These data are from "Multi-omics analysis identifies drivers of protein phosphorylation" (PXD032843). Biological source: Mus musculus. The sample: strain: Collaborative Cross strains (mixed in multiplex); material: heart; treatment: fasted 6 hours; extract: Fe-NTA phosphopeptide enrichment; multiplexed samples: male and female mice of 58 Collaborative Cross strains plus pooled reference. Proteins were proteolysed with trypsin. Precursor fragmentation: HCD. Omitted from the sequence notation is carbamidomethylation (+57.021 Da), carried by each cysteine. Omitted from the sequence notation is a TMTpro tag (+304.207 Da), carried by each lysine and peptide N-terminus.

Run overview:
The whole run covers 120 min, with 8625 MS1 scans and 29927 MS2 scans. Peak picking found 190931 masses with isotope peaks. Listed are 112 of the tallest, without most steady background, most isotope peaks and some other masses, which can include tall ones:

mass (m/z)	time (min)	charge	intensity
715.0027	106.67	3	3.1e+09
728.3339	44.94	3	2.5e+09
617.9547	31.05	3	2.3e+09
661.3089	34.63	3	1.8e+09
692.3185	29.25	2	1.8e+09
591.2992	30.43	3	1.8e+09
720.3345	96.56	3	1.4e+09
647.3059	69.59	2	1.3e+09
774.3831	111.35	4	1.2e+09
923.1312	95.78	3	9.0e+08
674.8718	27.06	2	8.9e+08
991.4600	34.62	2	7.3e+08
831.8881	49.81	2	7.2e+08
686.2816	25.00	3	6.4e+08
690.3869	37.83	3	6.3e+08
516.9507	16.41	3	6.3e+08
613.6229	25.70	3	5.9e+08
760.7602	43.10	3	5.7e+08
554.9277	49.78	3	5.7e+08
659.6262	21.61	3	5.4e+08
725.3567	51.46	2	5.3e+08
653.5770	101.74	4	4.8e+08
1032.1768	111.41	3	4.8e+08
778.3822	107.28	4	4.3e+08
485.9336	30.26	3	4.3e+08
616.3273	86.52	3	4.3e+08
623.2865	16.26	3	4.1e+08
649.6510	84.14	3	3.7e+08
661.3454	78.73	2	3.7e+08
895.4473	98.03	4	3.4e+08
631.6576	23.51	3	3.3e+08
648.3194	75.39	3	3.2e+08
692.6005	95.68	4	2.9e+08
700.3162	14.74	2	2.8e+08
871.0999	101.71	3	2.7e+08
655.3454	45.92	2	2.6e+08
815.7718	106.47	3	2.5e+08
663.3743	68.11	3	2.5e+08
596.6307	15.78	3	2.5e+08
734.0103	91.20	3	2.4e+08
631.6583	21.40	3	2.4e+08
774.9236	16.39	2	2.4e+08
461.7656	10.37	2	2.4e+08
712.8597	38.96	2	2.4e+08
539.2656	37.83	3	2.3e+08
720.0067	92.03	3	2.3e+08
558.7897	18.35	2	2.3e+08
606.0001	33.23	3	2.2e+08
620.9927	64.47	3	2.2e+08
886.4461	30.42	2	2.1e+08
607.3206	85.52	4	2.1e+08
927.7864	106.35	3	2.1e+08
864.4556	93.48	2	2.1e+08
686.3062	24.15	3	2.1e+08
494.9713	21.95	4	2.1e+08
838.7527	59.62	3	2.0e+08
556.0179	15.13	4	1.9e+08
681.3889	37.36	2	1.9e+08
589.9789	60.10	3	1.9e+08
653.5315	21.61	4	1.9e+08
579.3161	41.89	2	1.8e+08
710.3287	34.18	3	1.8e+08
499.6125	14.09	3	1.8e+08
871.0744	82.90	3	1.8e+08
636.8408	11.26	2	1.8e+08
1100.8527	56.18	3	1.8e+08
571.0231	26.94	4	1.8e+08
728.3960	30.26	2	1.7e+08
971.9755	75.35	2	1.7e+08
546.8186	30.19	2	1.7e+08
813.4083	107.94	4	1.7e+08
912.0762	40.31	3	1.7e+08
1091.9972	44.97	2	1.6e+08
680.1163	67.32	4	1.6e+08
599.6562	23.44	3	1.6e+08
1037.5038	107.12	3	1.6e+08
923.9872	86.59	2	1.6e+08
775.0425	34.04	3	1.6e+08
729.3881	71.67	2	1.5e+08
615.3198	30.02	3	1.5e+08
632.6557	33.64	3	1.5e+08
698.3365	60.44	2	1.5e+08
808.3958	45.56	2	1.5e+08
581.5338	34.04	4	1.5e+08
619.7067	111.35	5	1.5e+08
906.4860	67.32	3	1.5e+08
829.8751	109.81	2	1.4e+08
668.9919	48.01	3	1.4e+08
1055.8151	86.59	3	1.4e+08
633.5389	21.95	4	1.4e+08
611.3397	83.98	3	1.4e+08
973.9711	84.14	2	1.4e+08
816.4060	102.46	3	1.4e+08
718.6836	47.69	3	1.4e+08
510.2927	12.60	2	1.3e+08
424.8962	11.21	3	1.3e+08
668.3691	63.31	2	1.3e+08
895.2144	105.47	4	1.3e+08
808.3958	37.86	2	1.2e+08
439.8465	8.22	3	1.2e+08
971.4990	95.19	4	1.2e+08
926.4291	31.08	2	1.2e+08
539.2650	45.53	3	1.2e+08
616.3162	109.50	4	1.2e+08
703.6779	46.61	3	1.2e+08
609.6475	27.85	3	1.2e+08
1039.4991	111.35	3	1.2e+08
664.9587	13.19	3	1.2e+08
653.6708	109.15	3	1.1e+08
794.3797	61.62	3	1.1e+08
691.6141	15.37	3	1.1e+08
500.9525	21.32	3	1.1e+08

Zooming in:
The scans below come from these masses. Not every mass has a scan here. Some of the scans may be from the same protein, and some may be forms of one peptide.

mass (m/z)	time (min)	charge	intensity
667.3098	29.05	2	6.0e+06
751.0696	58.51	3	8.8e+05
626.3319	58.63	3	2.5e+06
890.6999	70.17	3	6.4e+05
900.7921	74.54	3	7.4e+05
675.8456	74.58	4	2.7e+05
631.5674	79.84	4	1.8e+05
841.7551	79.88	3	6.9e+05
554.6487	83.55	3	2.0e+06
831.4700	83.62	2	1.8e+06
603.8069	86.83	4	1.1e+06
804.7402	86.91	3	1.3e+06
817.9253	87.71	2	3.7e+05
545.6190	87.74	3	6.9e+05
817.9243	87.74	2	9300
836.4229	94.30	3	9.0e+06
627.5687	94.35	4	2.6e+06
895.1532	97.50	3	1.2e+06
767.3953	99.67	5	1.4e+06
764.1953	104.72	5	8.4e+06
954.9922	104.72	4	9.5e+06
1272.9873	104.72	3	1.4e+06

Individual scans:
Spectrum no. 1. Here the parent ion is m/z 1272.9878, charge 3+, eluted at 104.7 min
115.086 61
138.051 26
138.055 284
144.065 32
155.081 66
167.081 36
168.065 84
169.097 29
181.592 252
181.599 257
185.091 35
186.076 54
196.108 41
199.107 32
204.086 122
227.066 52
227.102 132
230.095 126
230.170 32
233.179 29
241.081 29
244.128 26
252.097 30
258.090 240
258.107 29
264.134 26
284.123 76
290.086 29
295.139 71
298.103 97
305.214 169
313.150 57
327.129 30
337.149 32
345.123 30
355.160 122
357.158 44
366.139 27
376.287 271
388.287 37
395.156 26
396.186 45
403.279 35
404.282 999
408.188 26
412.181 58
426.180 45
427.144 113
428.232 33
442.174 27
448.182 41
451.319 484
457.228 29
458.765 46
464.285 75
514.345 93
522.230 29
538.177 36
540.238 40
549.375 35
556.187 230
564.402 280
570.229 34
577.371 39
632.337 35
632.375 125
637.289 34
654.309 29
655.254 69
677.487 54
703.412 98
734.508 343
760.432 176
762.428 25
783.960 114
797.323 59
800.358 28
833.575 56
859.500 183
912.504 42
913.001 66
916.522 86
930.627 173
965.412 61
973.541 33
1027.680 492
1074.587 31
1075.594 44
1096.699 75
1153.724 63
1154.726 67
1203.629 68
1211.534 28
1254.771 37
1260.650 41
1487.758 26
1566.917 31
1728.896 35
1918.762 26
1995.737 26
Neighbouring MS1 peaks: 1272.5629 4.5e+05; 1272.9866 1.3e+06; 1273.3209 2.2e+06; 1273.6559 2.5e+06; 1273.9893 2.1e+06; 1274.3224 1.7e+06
Interpretation: VPMAGVGGTEGPEQLPAPCPSQTGS[Phospho]PPVGLIK (firm)
Peak identities:
ion	m/z
y1	451.319
y2	564.402
y3	677.487
y4	734.508
y5	833.575
y6	930.627
y7	1027.680
y7²⁺	514.345
b1	404.282
b3	632.375
b4	703.412
b5	760.432
b6	859.500
b7	916.522
b8	973.541
b9	1074.587
b10	1203.629
b11	1260.650
y8-H3PO4	1096.699
y9-H3PO4	1153.724
y9-H3PO4²⁺	577.371
y10-H3PO4	1254.771
y13-H3PO4	1566.917
y13-H3PO4²⁺	783.960
y15-H3PO4²⁺	912.504
a1	376.287
int(GP)	155.081
int(PS-H2O)	167.081
int(PA)	169.097
int(PS)	185.091
int(PE-CO)	199.107
int(PE)	227.102
int(PC-CO)	230.095
int(PC)	258.090
int(EQ)	258.107
int(EGP)	284.123
int(PSQ-H2O)	295.139
int(PSQ)	313.150
int(PEQ-H2O)	337.149
int(CPS)	345.123
int(PEQ)	355.160
int(PMAG)	357.158
int(GPEQ)	412.181
int(PAPC)	426.180
int(PCPS)	442.174
int(PPVGL)	464.285
int(PCPSQ)	570.229
whole tag	305.214
y15-H3PO4²⁺ iso1	913.001
y9-H3PO4 iso1	1154.726

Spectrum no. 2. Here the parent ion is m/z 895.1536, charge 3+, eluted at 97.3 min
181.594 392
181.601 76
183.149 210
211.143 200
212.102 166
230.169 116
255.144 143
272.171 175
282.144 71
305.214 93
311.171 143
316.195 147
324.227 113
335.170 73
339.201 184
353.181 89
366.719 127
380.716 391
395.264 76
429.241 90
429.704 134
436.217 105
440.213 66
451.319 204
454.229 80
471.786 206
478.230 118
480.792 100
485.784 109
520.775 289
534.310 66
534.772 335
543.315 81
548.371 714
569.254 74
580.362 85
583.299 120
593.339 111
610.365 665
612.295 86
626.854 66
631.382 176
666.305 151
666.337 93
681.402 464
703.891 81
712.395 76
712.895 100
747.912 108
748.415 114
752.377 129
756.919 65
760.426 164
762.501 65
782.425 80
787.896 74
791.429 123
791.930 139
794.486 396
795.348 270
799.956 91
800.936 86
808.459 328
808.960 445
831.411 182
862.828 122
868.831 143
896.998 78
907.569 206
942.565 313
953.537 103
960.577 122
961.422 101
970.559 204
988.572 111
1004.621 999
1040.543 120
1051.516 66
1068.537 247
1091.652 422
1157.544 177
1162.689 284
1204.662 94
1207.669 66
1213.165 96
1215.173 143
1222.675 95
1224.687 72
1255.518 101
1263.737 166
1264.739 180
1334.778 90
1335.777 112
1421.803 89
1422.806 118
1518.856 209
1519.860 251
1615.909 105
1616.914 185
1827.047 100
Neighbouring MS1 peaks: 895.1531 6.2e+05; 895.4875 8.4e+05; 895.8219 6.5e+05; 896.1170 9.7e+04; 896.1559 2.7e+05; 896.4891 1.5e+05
Interpretation: TRS[Phospho]EPLPPSATASPLLAPLQPR (fair); T[Phospho]RSEPLPPSATASPLLAPLQPR (speculative)
The site of the modification is ambiguous.
Peak identities, taking the likeliest candidate:
ion	m/z
y2	272.171
y5	610.365
y6	681.402
y7	794.486
y8	907.569
y9	1004.621
y10	1091.652
y11	1162.689
y12	1263.737
y13	1334.778
y14	1421.803
y15	1518.856
y16	1615.909
y16²⁺	808.459
b4²⁺	429.704
b5²⁺	478.230
b6	1068.537
b6²⁺	534.772
b7²⁺	583.299
y2-NH3	255.144
y5-NH3	593.339
b3-H3PO4	631.382
b3-H3PO4²⁺	316.195
b4-H3PO4	760.426
b4-H3PO4²⁺	380.716
b5-H3PO4²⁺	429.241
b6-H3PO4	970.559
b6-NH3	1051.516
b6-H3PO4²⁺	485.784
b7-H3PO4²⁺	534.310
b9-H2O²⁺	666.337
b11-H3PO4²⁺	712.395
b11-H2O²⁺	752.377
b12-H3PO4²⁺	747.912
b12-H2O²⁺	787.896
b13-H3PO4²⁺	791.429
b13-H2O²⁺	831.411
a6	1040.543
int(PL-CO)	183.149
int(PL)	211.143
int(PPS)	282.144
int(PLL)	324.227
int(PLQ)	339.201
int(PPSA)	353.181
int(PLLA)	395.264
int(PPSAT)	454.229
whole tag	305.214
b11-H3PO4²⁺ iso1	712.895
b12-H3PO4²⁺ iso1	748.415
b13-H3PO4²⁺ iso1	791.930
y16²⁺ iso1	808.960
y12 iso1	1264.739
y13 iso1	1335.777
y14 iso1	1422.806
y15 iso1	1519.860
y16 iso1	1616.914

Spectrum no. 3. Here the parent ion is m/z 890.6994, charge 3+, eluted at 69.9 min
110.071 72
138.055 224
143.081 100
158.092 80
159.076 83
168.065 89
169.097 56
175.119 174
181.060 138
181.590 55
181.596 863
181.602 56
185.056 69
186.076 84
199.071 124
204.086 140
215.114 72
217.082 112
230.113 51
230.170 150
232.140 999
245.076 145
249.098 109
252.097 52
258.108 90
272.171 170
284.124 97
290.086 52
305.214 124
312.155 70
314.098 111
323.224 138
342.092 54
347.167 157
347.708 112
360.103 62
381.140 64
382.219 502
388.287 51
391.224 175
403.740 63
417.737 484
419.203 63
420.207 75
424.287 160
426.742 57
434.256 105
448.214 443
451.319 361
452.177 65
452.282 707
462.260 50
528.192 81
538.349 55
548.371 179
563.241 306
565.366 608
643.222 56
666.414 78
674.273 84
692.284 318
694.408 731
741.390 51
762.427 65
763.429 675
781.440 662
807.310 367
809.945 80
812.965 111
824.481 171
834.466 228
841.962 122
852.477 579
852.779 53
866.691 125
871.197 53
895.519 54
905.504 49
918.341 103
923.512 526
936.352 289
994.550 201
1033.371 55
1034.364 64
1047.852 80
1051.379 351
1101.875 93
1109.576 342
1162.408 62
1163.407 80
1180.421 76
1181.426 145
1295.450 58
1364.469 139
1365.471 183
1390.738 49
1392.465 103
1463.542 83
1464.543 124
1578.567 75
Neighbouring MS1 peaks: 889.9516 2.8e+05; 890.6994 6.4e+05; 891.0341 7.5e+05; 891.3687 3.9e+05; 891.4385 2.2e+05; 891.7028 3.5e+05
Interpretation: FLESAAADVS[Phospho]DEDEDEDTDGR (firm)
Peak identities:
ion	m/z
y1	175.119
y2	232.140
y3	347.167
y4	448.214
y5	563.241
y6	692.284
y7	807.310
y8	936.352
y9	1051.379
y10	1180.421
y11	1295.450
b1	452.282
b2	565.366
b3	694.408
b4	781.440
b5	852.477
b6	923.512
b7	994.550
b8	1109.576
y1-NH3	158.092
y2-NH3	215.114
y6-H2O	674.273
y8-H2O	918.341
y9-H2O	1033.371
y10-H2O	1162.408
y12-H3PO4	1364.469
y13-H3PO4	1463.542
y14-H3PO4	1578.567
b4-H2O	763.429
b5-H2O	834.466
b6-H2O	905.504
a1	424.287
a3	666.414
a5	824.481
a6	895.519
int(AA)	143.081
int(SA)	159.076
int(ES-H2O)	199.071
int(ES)	217.082
int(SAA)	230.113
int(DE)	245.076
int(AAD)	258.108
int(DED-H2O)	342.092
int(DED)	360.103
whole tag	305.214
y10-H2O iso1	1163.407
y12-H3PO4 iso1	1365.471
y13-H3PO4 iso1	1464.543

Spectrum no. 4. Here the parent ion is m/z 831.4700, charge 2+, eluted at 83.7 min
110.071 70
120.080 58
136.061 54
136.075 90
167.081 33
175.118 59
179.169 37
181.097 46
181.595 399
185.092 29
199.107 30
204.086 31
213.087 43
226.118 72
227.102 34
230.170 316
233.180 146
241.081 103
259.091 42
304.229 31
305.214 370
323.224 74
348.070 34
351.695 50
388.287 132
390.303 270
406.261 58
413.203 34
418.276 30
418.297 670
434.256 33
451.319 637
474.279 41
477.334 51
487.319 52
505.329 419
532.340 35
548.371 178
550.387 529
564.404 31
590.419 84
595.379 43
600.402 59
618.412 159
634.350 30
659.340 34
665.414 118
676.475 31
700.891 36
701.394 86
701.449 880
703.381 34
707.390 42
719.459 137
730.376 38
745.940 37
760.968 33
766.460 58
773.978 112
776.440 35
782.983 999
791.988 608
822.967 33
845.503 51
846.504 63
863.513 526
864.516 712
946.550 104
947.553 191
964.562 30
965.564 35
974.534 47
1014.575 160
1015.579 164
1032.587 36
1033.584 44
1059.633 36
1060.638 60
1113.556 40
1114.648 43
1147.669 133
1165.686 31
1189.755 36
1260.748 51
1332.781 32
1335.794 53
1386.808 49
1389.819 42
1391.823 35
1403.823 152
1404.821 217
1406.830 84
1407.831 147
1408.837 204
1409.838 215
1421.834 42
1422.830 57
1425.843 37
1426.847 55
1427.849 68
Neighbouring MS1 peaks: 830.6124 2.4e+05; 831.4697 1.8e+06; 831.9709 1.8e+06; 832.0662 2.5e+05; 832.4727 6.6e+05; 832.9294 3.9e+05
Interpretation: LSLT[Phospho]PTDVK (firm)
Peak identities:
ion	m/z
y1	451.319
y2	550.387
y3	665.414
y4	766.460
y5	863.513
b1	418.297
b2	505.329
b3	618.412
y5-H2O	845.503
y6-H3PO4	946.550
y7-H3PO4	1059.633
b2-H2O	487.319
b3-H2O	600.402
b4-H3PO4	701.449
b7-H3PO4	1014.575
a1	390.303
a2	477.334
a3	590.419
int(PTDV)	413.203
whole tag	305.214
b7-H3PO4 iso1	1015.579

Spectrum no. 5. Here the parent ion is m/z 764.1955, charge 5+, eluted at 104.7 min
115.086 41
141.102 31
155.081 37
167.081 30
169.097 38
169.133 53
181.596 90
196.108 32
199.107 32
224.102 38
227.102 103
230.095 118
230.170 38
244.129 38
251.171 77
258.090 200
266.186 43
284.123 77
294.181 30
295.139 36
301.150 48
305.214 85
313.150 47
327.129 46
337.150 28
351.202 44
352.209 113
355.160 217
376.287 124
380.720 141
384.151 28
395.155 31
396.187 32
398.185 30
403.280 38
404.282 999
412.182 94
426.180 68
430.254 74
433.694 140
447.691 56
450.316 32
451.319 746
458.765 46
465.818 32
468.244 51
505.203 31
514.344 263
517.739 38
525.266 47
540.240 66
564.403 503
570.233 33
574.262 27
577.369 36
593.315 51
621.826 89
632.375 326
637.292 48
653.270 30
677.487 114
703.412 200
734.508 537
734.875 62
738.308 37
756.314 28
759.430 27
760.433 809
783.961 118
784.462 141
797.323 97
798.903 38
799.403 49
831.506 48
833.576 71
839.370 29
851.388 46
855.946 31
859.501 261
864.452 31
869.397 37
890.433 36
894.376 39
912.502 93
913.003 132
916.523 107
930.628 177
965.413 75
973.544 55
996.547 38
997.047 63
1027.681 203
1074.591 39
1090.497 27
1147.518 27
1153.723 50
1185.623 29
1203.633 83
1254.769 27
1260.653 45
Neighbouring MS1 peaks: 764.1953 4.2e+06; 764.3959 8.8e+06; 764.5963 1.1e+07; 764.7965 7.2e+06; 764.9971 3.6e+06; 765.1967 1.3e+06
The same neutral mass as scan 1, at another charge and at about the same time. Shared peaks include scan 1's y1, y2, y3, y4, y5, y6, y7 and y7²⁺.
Interpretation: VPMAGVGGTEGPEQLPAPCPSQTGS[Phospho]PPVGLIK (firm)
Peak identities:
ion	m/z
y1	451.319
y2	564.403
y3	677.487
y4	734.508
y5	833.576
y6	930.628
y6²⁺	465.818
y7	1027.681
y7²⁺	514.344
b1	404.282
b3	632.375
b4	703.412
b5	760.433
b6	859.501
b7	916.523
b8	973.544
b9	1074.591
b10	1203.633
b11	1260.653
y9-H3PO4	1153.723
y9-H3PO4²⁺	577.369
y10-H3PO4	1254.769
y13-H3PO4²⁺	783.961
y15-H3PO4²⁺	912.502
y17-H3PO4²⁺	996.547
b10-H2O	1185.623
a1	376.287
a6	831.506
int(PA-CO)	141.102
int(GP)	155.081
int(PA)	169.097
int(PE-CO)	199.107
int(PE)	227.102
int(PC-CO)	230.095
int(PC)	258.090
int(EGP)	284.123
int(PPV)	294.181
int(PSQ-H2O)	295.139
int(PSQ)	313.150
int(PEQ-H2O)	337.150
int(PPVG)	351.202
int(PEQ)	355.160
int(GPEQ)	412.182
int(PAPC)	426.180
int(PEQL)	468.244
int(PCPSQ)	570.233
whole tag	305.214
y13-H3PO4²⁺ iso1	784.462
y15-H3PO4²⁺ iso1	913.003
y17-H3PO4²⁺ iso1	997.047

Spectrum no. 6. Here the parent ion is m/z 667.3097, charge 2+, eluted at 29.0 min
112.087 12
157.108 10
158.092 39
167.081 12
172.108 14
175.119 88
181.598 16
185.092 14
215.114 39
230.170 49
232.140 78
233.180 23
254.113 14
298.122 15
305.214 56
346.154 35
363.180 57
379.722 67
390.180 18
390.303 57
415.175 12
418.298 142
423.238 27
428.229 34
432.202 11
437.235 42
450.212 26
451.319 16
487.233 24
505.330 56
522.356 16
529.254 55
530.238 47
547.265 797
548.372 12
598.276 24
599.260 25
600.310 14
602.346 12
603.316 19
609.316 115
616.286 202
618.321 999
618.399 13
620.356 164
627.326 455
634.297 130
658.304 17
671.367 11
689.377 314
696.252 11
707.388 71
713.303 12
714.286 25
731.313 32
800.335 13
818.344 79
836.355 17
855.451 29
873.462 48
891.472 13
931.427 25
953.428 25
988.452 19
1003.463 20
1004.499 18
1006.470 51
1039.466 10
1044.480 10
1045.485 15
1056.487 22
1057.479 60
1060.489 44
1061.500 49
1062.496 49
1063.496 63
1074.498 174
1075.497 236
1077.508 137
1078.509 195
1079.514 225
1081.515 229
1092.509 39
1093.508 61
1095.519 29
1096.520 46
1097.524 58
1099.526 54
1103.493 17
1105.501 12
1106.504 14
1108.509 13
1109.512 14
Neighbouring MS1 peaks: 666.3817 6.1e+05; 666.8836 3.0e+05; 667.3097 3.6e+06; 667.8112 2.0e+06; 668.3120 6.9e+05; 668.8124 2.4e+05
Interpretation: LSDS[Phospho]PSMGR (firm)
Peak identities:
ion	m/z
y1	175.119
y2	232.140
y3	363.180
y4	450.212
y5	547.265
b1	418.298
b2	505.330
b3	620.356
y1-H2O	157.108
y1-NH3	158.092
y2-NH3	215.114
y3-NH3	346.154
y4-H2O	432.202
y5-H2O	529.254
y5-NH3	530.238
y6-H3PO4	616.286
y6-H2O	696.252
y7-H3PO4	731.313
y8-H3PO4	818.344
b3-H2O	602.346
b4-H3PO4	689.377
b6-H3PO4	873.462
b6-H2O	953.428
b7-H3PO4	1004.499
a1	390.303
p-H3PO4²⁺	618.321
p-H2O²⁺	658.304
int(PS-H2O)	167.081
int(PS)	185.092
imm R-NH3	112.087
whole tag	305.214

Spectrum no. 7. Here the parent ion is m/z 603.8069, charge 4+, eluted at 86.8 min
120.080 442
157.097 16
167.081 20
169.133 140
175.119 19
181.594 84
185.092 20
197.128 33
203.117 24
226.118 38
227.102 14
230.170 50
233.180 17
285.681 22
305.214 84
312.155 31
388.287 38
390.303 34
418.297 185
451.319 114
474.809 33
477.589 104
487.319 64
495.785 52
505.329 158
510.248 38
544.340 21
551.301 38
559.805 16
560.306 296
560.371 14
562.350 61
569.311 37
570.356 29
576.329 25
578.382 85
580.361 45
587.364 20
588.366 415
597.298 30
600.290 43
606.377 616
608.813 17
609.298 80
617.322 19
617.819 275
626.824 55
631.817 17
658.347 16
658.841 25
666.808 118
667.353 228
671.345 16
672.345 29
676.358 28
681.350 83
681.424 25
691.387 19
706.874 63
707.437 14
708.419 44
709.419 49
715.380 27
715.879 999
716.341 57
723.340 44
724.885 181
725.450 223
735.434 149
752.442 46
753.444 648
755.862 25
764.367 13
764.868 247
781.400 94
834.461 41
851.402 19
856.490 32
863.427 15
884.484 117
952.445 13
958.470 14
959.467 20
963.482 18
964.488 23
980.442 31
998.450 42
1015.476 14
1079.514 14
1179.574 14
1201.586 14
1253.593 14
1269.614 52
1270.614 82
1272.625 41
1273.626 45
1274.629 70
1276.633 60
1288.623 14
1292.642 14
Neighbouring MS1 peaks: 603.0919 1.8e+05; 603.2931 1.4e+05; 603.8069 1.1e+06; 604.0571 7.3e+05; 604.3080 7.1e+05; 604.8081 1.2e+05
Interpretation: LSTFMPVDERGS[Phospho]QEK (firm)
Peak identities:
ion	m/z
y1	451.319
y2	580.361
y3	708.419
y7²⁺	609.298
y8²⁺	666.808
y9²⁺	716.341
y10²⁺	764.868
y10³⁺	510.248
b1	418.297
b2	505.329
b3	606.377
b4	753.444
b5	884.484
y2-H2O	562.350
y3-NH3	691.387
y5-H3PO4	834.461
y6-H3PO4²⁺	495.785
y7-H3PO4²⁺	560.306
y7-H2O²⁺	600.290
y8-H3PO4²⁺	617.819
y9-H3PO4²⁺	667.353
y10-H3PO4²⁺	715.879
y10-H2O²⁺	755.862
y11-H3PO4²⁺	781.400
b2-H2O	487.319
b3-H2O	588.366
b4-H2O	735.434
a1	390.303
a3	578.382
a4	725.450
a5	856.490
int(PV-CO)	169.133
int(PV)	197.128
int(PVD)	312.155
int(PVDER)	597.298
imm F	120.080
whole tag	305.214

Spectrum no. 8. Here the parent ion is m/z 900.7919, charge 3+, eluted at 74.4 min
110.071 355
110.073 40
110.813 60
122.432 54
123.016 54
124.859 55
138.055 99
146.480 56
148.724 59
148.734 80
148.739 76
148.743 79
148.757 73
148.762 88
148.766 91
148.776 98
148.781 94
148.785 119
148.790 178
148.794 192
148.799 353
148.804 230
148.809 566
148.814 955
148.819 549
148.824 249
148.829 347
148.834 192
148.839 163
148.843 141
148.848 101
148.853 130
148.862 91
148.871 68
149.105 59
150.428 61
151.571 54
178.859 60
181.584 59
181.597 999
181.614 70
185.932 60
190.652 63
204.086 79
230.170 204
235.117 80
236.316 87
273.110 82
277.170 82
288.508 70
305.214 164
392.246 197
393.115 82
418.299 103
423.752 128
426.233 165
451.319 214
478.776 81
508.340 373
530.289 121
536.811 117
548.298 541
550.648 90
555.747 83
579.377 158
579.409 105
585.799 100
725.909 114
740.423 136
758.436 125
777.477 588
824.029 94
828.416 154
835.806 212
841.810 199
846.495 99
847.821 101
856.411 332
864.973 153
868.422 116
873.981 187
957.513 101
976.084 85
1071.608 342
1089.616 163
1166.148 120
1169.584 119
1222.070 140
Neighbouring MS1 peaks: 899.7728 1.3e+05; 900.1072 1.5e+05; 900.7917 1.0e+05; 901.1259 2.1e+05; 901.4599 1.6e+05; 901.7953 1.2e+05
Interpretation: SSS[Phospho]PLPTVQLHPQS[Phospho]PTAGK (good); SS[Phospho]SPLPTVQLHPQS[Phospho]PTAGK (speculative)
The site of the modification is ambiguous.
Peak identities, taking the likeliest candidate:
ion	m/z
y1	451.319
y2	508.340
y3	579.377
y5	777.477
y8	1169.584
b1	392.246
b5	856.411
y6-H3PO4	846.495
y6-H3PO4²⁺	423.752
y8-H3PO4	1071.608
b3-H3PO4	548.298
b5-H3PO4	758.436
a5	828.416
int(PQS[Phospho])	393.115
int(PTVQ)	426.233
imm H	110.071
whole tag	305.214

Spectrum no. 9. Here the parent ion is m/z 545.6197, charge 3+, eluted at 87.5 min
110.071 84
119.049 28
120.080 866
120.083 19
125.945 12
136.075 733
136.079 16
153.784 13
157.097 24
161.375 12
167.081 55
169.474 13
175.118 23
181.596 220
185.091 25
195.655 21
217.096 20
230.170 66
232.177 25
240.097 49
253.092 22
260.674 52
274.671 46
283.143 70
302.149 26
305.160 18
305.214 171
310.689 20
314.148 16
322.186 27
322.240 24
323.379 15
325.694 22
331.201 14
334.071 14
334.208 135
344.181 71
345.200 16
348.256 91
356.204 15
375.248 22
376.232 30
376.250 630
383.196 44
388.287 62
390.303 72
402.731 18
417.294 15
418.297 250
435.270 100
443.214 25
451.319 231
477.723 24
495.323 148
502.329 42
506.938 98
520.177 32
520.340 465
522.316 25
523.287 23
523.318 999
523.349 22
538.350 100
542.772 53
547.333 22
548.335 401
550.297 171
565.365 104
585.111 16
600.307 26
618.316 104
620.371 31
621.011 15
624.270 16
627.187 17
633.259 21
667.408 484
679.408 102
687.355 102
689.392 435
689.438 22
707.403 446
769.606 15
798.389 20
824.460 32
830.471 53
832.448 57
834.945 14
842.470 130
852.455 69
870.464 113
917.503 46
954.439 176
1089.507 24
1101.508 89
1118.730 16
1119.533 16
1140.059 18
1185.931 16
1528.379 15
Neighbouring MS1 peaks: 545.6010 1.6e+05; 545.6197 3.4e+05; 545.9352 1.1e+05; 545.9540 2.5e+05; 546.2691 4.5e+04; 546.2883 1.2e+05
Interpretation: AFPSYFS[Phospho]K (firm)
Peak identities:
ion	m/z
y1	451.319
y2	618.316
y3²⁺	383.196
b1	376.250
b2	523.318
b3	620.371
b4	707.403
b5	870.464
y2-H3PO4	520.340
y2-H2O	600.307
y2-H3PO4²⁺	260.674
y3-H3PO4	667.408
y3-H3PO4²⁺	334.208
y4-H3PO4	830.471
y5-H3PO4	917.503
b4-H2O	689.392
b5-H2O	852.455
a1	348.256
a2	495.323
a4	679.408
a5	842.470
int(PS-CO)	157.097
int(PS-H2O)	167.081
int(PS)	185.091
imm F	120.080
imm Y	136.075
whole tag	305.214

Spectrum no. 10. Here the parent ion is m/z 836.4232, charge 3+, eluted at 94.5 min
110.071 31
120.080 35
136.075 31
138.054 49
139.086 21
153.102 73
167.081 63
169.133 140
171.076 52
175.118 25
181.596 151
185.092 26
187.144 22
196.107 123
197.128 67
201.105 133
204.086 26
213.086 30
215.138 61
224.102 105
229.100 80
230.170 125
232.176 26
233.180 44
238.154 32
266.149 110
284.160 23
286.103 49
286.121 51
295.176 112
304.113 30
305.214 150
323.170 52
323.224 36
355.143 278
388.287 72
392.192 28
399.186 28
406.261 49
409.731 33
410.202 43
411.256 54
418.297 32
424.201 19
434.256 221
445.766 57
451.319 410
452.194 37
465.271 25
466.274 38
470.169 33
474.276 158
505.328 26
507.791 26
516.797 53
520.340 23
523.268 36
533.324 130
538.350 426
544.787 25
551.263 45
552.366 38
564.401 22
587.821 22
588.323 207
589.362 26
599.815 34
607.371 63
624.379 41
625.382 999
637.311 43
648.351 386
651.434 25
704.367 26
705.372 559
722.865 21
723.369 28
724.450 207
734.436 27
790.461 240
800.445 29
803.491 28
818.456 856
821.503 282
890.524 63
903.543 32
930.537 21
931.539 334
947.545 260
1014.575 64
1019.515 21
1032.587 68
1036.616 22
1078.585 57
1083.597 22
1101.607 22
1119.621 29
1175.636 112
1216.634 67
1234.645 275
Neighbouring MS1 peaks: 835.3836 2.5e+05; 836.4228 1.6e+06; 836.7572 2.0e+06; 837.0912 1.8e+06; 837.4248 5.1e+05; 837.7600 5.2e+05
Interpretation: EVDGLLTSDPMGS[Phospho]PVSSK (firm)
Peak identities:
ion	m/z
y1	451.319
y2	538.350
y3	625.382
y4	724.450
y5	821.503
y5²⁺	411.256
y7²⁺	523.268
y9²⁺	637.311
b1	434.256
b2	533.324
b3	648.351
b4	705.372
b5	818.456
b6	931.539
b7	1032.587
b8	1119.621
b9	1234.645
y2-H2O	520.340
y3-H2O	607.371
y5-H2O	803.491
y6-H3PO4	890.524
y6-H3PO4²⁺	445.766
y7-H3PO4	947.545
y7-H3PO4²⁺	474.276
y8-H3PO4	1078.585
y9-H3PO4	1175.636
y9-H3PO4²⁺	588.323
b5-H2O	800.445
b7-H2O	1014.575
b8-H2O	1101.607
b9-H2O	1216.634
a1	406.261
a2	505.328
a5	790.461
a6	903.543
int(PV-CO)	169.133
int(DP-CO)	185.092
int(LT-CO)	187.144
int(PV)	197.128
int(PM-CO)	201.105
int(DP)	213.086
int(LT)	215.138
int(PM)	229.100
int(PVS-H2O)	266.149
int(PVS)	284.160
int(TSD-H2O)	286.103
int(PMG)	286.121
int(TSD)	304.113
whole tag	305.214

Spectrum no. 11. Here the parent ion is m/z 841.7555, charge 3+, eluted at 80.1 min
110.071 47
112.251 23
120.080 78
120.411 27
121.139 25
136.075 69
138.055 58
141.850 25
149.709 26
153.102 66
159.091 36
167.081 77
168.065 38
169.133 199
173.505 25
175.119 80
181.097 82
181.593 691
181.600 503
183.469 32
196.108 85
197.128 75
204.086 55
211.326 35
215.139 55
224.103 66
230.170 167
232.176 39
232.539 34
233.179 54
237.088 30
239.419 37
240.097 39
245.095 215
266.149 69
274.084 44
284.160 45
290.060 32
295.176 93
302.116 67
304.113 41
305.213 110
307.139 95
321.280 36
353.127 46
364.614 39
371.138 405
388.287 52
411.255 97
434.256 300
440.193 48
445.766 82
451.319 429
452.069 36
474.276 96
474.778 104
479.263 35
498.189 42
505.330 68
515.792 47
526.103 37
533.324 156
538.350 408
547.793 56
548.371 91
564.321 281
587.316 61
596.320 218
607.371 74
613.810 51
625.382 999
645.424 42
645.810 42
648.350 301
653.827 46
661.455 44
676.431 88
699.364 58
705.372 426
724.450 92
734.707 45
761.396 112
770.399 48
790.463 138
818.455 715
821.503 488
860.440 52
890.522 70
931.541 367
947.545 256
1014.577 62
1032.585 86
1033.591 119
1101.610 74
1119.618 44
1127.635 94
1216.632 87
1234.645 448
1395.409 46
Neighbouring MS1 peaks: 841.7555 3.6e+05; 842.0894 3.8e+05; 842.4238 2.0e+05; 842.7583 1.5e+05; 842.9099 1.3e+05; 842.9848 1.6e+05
Relative to scan 10, the neutral mass is about 16.00 Da heavier. Recurring here: that scan's b8, b9, y1, y2, y3, y4, y5 and y5²⁺.
Interpretation: EVDGLLTSDPM[Oxidation]GS[Phospho]PVSSK (firm)
Peak identities:
ion	m/z
y1	451.319
y2	538.350
y3	625.382
y4	724.450
y5	821.503
y5²⁺	411.255
b1	434.256
b2	533.324
b3	648.350
b4	705.372
b5	818.455
b6	931.541
b7	1032.585
b8	1119.618
b9	1234.645
y3-H2O	607.371
y6-H3PO4	890.522
y6-H3PO4²⁺	445.766
y7-H3PO4	947.545
y7-H3PO4²⁺	474.276
y8-H3PO4²⁺	547.793
y9-H3PO4²⁺	596.320
y10-H3PO4²⁺	653.827
b7-H2O	1014.577
b8-H2O	1101.610
b9-H2O	1216.632
a2	505.330
a5	790.463
int(PV-CO)	169.133
int(PV)	197.128
int(LT)	215.139
int(PM[Oxidation])	245.095
int(PVS-H2O)	266.149
int(PVS)	284.160
int(PM[Oxidation]G)	302.116
int(TSD)	304.113
whole tag	305.213
y7-H3PO4²⁺ iso1	474.778

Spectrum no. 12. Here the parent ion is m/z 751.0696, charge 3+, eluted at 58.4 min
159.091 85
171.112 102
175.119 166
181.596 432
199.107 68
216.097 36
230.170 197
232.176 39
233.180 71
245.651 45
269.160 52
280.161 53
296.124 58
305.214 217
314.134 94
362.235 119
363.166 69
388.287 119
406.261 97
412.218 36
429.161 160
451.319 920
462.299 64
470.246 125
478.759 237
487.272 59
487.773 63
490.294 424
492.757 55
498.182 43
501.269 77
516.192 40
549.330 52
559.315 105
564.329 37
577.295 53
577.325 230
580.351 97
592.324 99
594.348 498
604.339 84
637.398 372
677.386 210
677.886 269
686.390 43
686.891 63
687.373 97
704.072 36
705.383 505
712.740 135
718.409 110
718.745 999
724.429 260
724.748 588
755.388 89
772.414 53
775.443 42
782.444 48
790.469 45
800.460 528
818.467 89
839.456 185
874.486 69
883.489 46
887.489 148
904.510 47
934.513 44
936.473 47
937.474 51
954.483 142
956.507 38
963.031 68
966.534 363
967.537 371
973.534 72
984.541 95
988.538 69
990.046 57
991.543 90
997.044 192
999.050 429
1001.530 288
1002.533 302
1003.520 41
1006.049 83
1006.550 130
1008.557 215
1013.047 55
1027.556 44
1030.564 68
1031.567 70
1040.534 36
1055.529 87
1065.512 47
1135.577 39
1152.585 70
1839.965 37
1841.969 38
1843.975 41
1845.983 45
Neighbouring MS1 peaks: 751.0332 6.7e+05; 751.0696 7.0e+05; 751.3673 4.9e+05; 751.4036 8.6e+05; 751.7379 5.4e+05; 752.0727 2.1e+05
Interpretation: TGEYKPS[Phospho]PVNTLTR (firm)
Peak identities:
ion	m/z
y1	175.119
y4	490.294
y4²⁺	245.651
y5	604.339
y7	800.460
b1	406.261
b3	592.324
b4	755.388
b5²⁺	594.348
y7-H2O	782.444
y9-H3PO4	966.534
y13-H3PO4²⁺	874.486
b7-H3PO4²⁺	677.386
b9-H3PO4²⁺	775.443
a3	564.329
p-H3PO4³⁺	718.409
int(PVNT)	412.218
whole tag	305.214
b7-H3PO4²⁺ iso1	677.886
y9-H3PO4 iso1	967.537

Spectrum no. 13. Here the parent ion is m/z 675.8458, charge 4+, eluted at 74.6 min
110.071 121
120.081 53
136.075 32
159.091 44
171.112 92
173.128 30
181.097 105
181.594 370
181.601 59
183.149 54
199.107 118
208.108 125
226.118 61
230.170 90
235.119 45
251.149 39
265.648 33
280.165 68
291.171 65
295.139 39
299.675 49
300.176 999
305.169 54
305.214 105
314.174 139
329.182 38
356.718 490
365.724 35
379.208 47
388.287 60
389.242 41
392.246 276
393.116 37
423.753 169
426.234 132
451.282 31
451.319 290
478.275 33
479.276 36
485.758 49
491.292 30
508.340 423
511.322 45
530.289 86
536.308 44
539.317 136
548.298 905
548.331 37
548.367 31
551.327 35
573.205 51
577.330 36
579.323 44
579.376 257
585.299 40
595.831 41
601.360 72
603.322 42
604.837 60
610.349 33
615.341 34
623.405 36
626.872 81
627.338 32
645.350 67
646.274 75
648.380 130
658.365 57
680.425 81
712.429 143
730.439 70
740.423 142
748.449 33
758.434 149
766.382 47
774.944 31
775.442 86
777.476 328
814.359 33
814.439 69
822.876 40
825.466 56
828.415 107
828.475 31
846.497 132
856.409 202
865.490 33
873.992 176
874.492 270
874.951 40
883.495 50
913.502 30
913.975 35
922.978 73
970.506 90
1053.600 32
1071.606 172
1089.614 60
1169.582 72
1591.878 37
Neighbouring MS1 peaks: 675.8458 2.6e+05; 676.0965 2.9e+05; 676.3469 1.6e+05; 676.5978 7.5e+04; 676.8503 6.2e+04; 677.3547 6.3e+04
The same neutral mass as scan 8, at another charge and at about the same time. Recurring here: scan 8's b1, b5, y1, y2, y3, y5 and y8.
Interpretation: SSS[Phospho]PLPTVQLHPQS[Phospho]PTAGK (firm)
Peak identities:
ion	m/z
y1	451.319
y2	508.340
y3	579.376
y4	680.425
y5	777.476
y5²⁺	389.242
y8	1169.582
y8²⁺	585.299
y14²⁺	922.978
b1	392.246
b2	479.276
b3	646.274
b5	856.409
y6-H3PO4	846.497
y6-H3PO4²⁺	423.753
y8-H3PO4	1071.606
y8-H3PO4²⁺	536.308
y9-H3PO4²⁺	604.837
y12-H3PO4²⁺	774.944
y13-H3PO4²⁺	825.466
y14-H3PO4²⁺	873.992
y14-H2O²⁺	913.975
b3-H3PO4	548.298
b4-H3PO4	645.350
b5-H3PO4	758.434
a2	451.282
a5	828.415
int(PT-CO)	171.112
int(PT-H2O)	181.097
int(PT)	199.107
int(PQ)	226.118
int(HP)	235.119
int(LH)	251.149
int(TVQ)	329.182
int(QLH)	379.208
int(PQS[Phospho])	393.116
int(PTVQ)	426.234
int(VQLH)	478.275
int(PTVQL)	539.317
imm H	110.071
whole tag	305.214
y14-H3PO4²⁺ iso1	874.492

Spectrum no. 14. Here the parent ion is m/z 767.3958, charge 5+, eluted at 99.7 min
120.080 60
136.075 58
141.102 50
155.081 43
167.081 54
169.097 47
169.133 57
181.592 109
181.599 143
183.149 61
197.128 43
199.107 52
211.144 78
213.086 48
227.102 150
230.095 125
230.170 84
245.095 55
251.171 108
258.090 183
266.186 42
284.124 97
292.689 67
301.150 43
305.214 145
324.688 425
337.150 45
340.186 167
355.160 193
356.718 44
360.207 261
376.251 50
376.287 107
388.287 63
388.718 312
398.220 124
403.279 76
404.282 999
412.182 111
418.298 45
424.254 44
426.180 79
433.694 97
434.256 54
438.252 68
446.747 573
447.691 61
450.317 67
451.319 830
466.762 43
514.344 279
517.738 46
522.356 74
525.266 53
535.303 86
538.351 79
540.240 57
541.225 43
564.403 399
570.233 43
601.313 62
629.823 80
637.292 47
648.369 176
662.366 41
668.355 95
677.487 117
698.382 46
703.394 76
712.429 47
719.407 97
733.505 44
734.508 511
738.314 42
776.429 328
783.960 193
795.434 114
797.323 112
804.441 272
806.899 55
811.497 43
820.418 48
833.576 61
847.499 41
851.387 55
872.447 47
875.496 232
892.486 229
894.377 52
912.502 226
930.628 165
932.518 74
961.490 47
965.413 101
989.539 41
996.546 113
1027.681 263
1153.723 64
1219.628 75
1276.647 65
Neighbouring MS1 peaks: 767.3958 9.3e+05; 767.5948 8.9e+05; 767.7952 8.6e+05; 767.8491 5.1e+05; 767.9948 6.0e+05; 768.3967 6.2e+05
Against scan 1, the neutral mass is about 16.00 Da heavier. The peaks in common include that scan's y1, y2, y3, y4, y5, y6, y7 and y7²⁺. Moved by the same mass: scan 1's b3 to 648.369, b4 to 719.407, b5 to 776.429, b6 to 875.496, b7 to 932.518.
Interpretation: VPM[Oxidation]AGVGGTEGPEQLPAPCPSQTGS[Phospho]PPVGLIK (good); VPM[Oxidation]AGVGGTEGPEQLPAPCPS[Phospho]QTGSPPVGLIK (speculative)
The site of the modification is ambiguous.
Peak identities, taking the likeliest candidate:
ion	m/z
y1	451.319
y2	564.403
y3	677.487
y4	734.508
y5	833.576
y6	930.628
y7	1027.681
y7²⁺	514.344
y15²⁺	961.490
b1	404.282
b3	648.369
b4	719.407
b5	776.429
b6	875.496
b7	932.518
b8	989.539
b10	1219.628
b11	1276.647
y9-H3PO4	1153.723
y13-H3PO4²⁺	783.960
y15-H3PO4²⁺	912.502
y17-H3PO4²⁺	996.546
b5-CH4SO	712.429
b6-CH4SO	811.497
a1	376.287
a6	847.499
int(PA-CO)	141.102
int(GP)	155.081
int(PA)	169.097
int(PV-CO)	169.133
int(LP-CO)	183.149
int(PV)	197.128
int(PE-CO)	199.107
int(LP)	211.144
int(PE)	227.102
int(PC-CO)	230.095
int(PM[Oxidation])	245.095
int(PC)	258.090
int(EGP)	284.124
int(PEQ-H2O)	337.150
int(PEQ)	355.160
int(GPEQ)	412.182
int(PAPC)	426.180
int(PCPSQ)	570.233
whole tag	305.214

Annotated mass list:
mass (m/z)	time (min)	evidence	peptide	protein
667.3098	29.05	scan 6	LSDS[Phospho]PSMGR	Pcdh7
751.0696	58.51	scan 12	TGEYKPS[Phospho]PVNTLTR	Pcdh7
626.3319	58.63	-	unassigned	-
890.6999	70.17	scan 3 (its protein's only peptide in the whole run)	FLESAAADVS[Phospho]DEDEDEDTDGR	Strn (rests on one peptide)
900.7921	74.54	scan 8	SSS[Phospho]PLPTVQLHPQS[Phospho]PTAGK (site uncertain)	Pcdh7
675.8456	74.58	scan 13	SSS[Phospho]PLPTVQLHPQS[Phospho]PTAGK	Pcdh7
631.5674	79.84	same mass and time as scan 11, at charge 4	EVDGLLTSDPM[Oxidation]GS[Phospho]PVSSK	Atxn2l
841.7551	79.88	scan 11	EVDGLLTSDPM[Oxidation]GS[Phospho]PVSSK	Atxn2l
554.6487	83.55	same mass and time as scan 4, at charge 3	LSLT[Phospho]PTDVK	Atxn2l
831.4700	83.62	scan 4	LSLT[Phospho]PTDVK	Atxn2l
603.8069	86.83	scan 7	LSTFMPVDERGS[Phospho]QEK	Pcdh7
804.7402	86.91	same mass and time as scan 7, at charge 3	LSTFMPVDERGS[Phospho]QEK	Pcdh7
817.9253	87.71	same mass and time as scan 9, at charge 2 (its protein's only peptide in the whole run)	AFPSYFS[Phospho]K	Uqcrq (rests on one peptide)
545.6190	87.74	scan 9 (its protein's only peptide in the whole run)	AFPSYFS[Phospho]K	Uqcrq (rests on one peptide)
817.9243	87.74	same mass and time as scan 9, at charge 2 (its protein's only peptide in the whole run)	AFPSYFS[Phospho]K	Uqcrq (rests on one peptide)
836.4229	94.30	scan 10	EVDGLLTSDPMGS[Phospho]PVSSK	Atxn2l
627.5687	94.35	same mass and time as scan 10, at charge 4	EVDGLLTSDPMGS[Phospho]PVSSK	Atxn2l
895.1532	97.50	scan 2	TRS[Phospho]EPLPPSATASPLLAPLQPR (site uncertain)	Hdac7
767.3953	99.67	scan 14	VPM[Oxidation]AGVGGTEGPEQLPAPCPSQTGS[Phospho]PPVGLIK (site uncertain)	Atxn2l
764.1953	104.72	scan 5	VPMAGVGGTEGPEQLPAPCPSQTGS[Phospho]PPVGLIK	Atxn2l
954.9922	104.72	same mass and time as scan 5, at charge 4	VPMAGVGGTEGPEQLPAPCPSQTGS[Phospho]PPVGLIK	Atxn2l
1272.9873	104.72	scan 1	VPMAGVGGTEGPEQLPAPCPSQTGS[Phospho]PPVGLIK	Atxn2l

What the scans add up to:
- Scans 1, 4, 5, 10, 11 and 14: 3 peptides of Ataxin-2-like protein (Atxn2l, Q7TQH0). These scans cover residues 502-510, 585-602 and 613-644 of its 1049 residues.
- Scans 6, 7, 8, 12 and 13: 4 peptides of Protocadherin 7 (Pcdh7, A0A0A6YY83). These scans cover residues 971-979, 998-1016, 1174-1188 and 1237-1250 of its 1255 residues.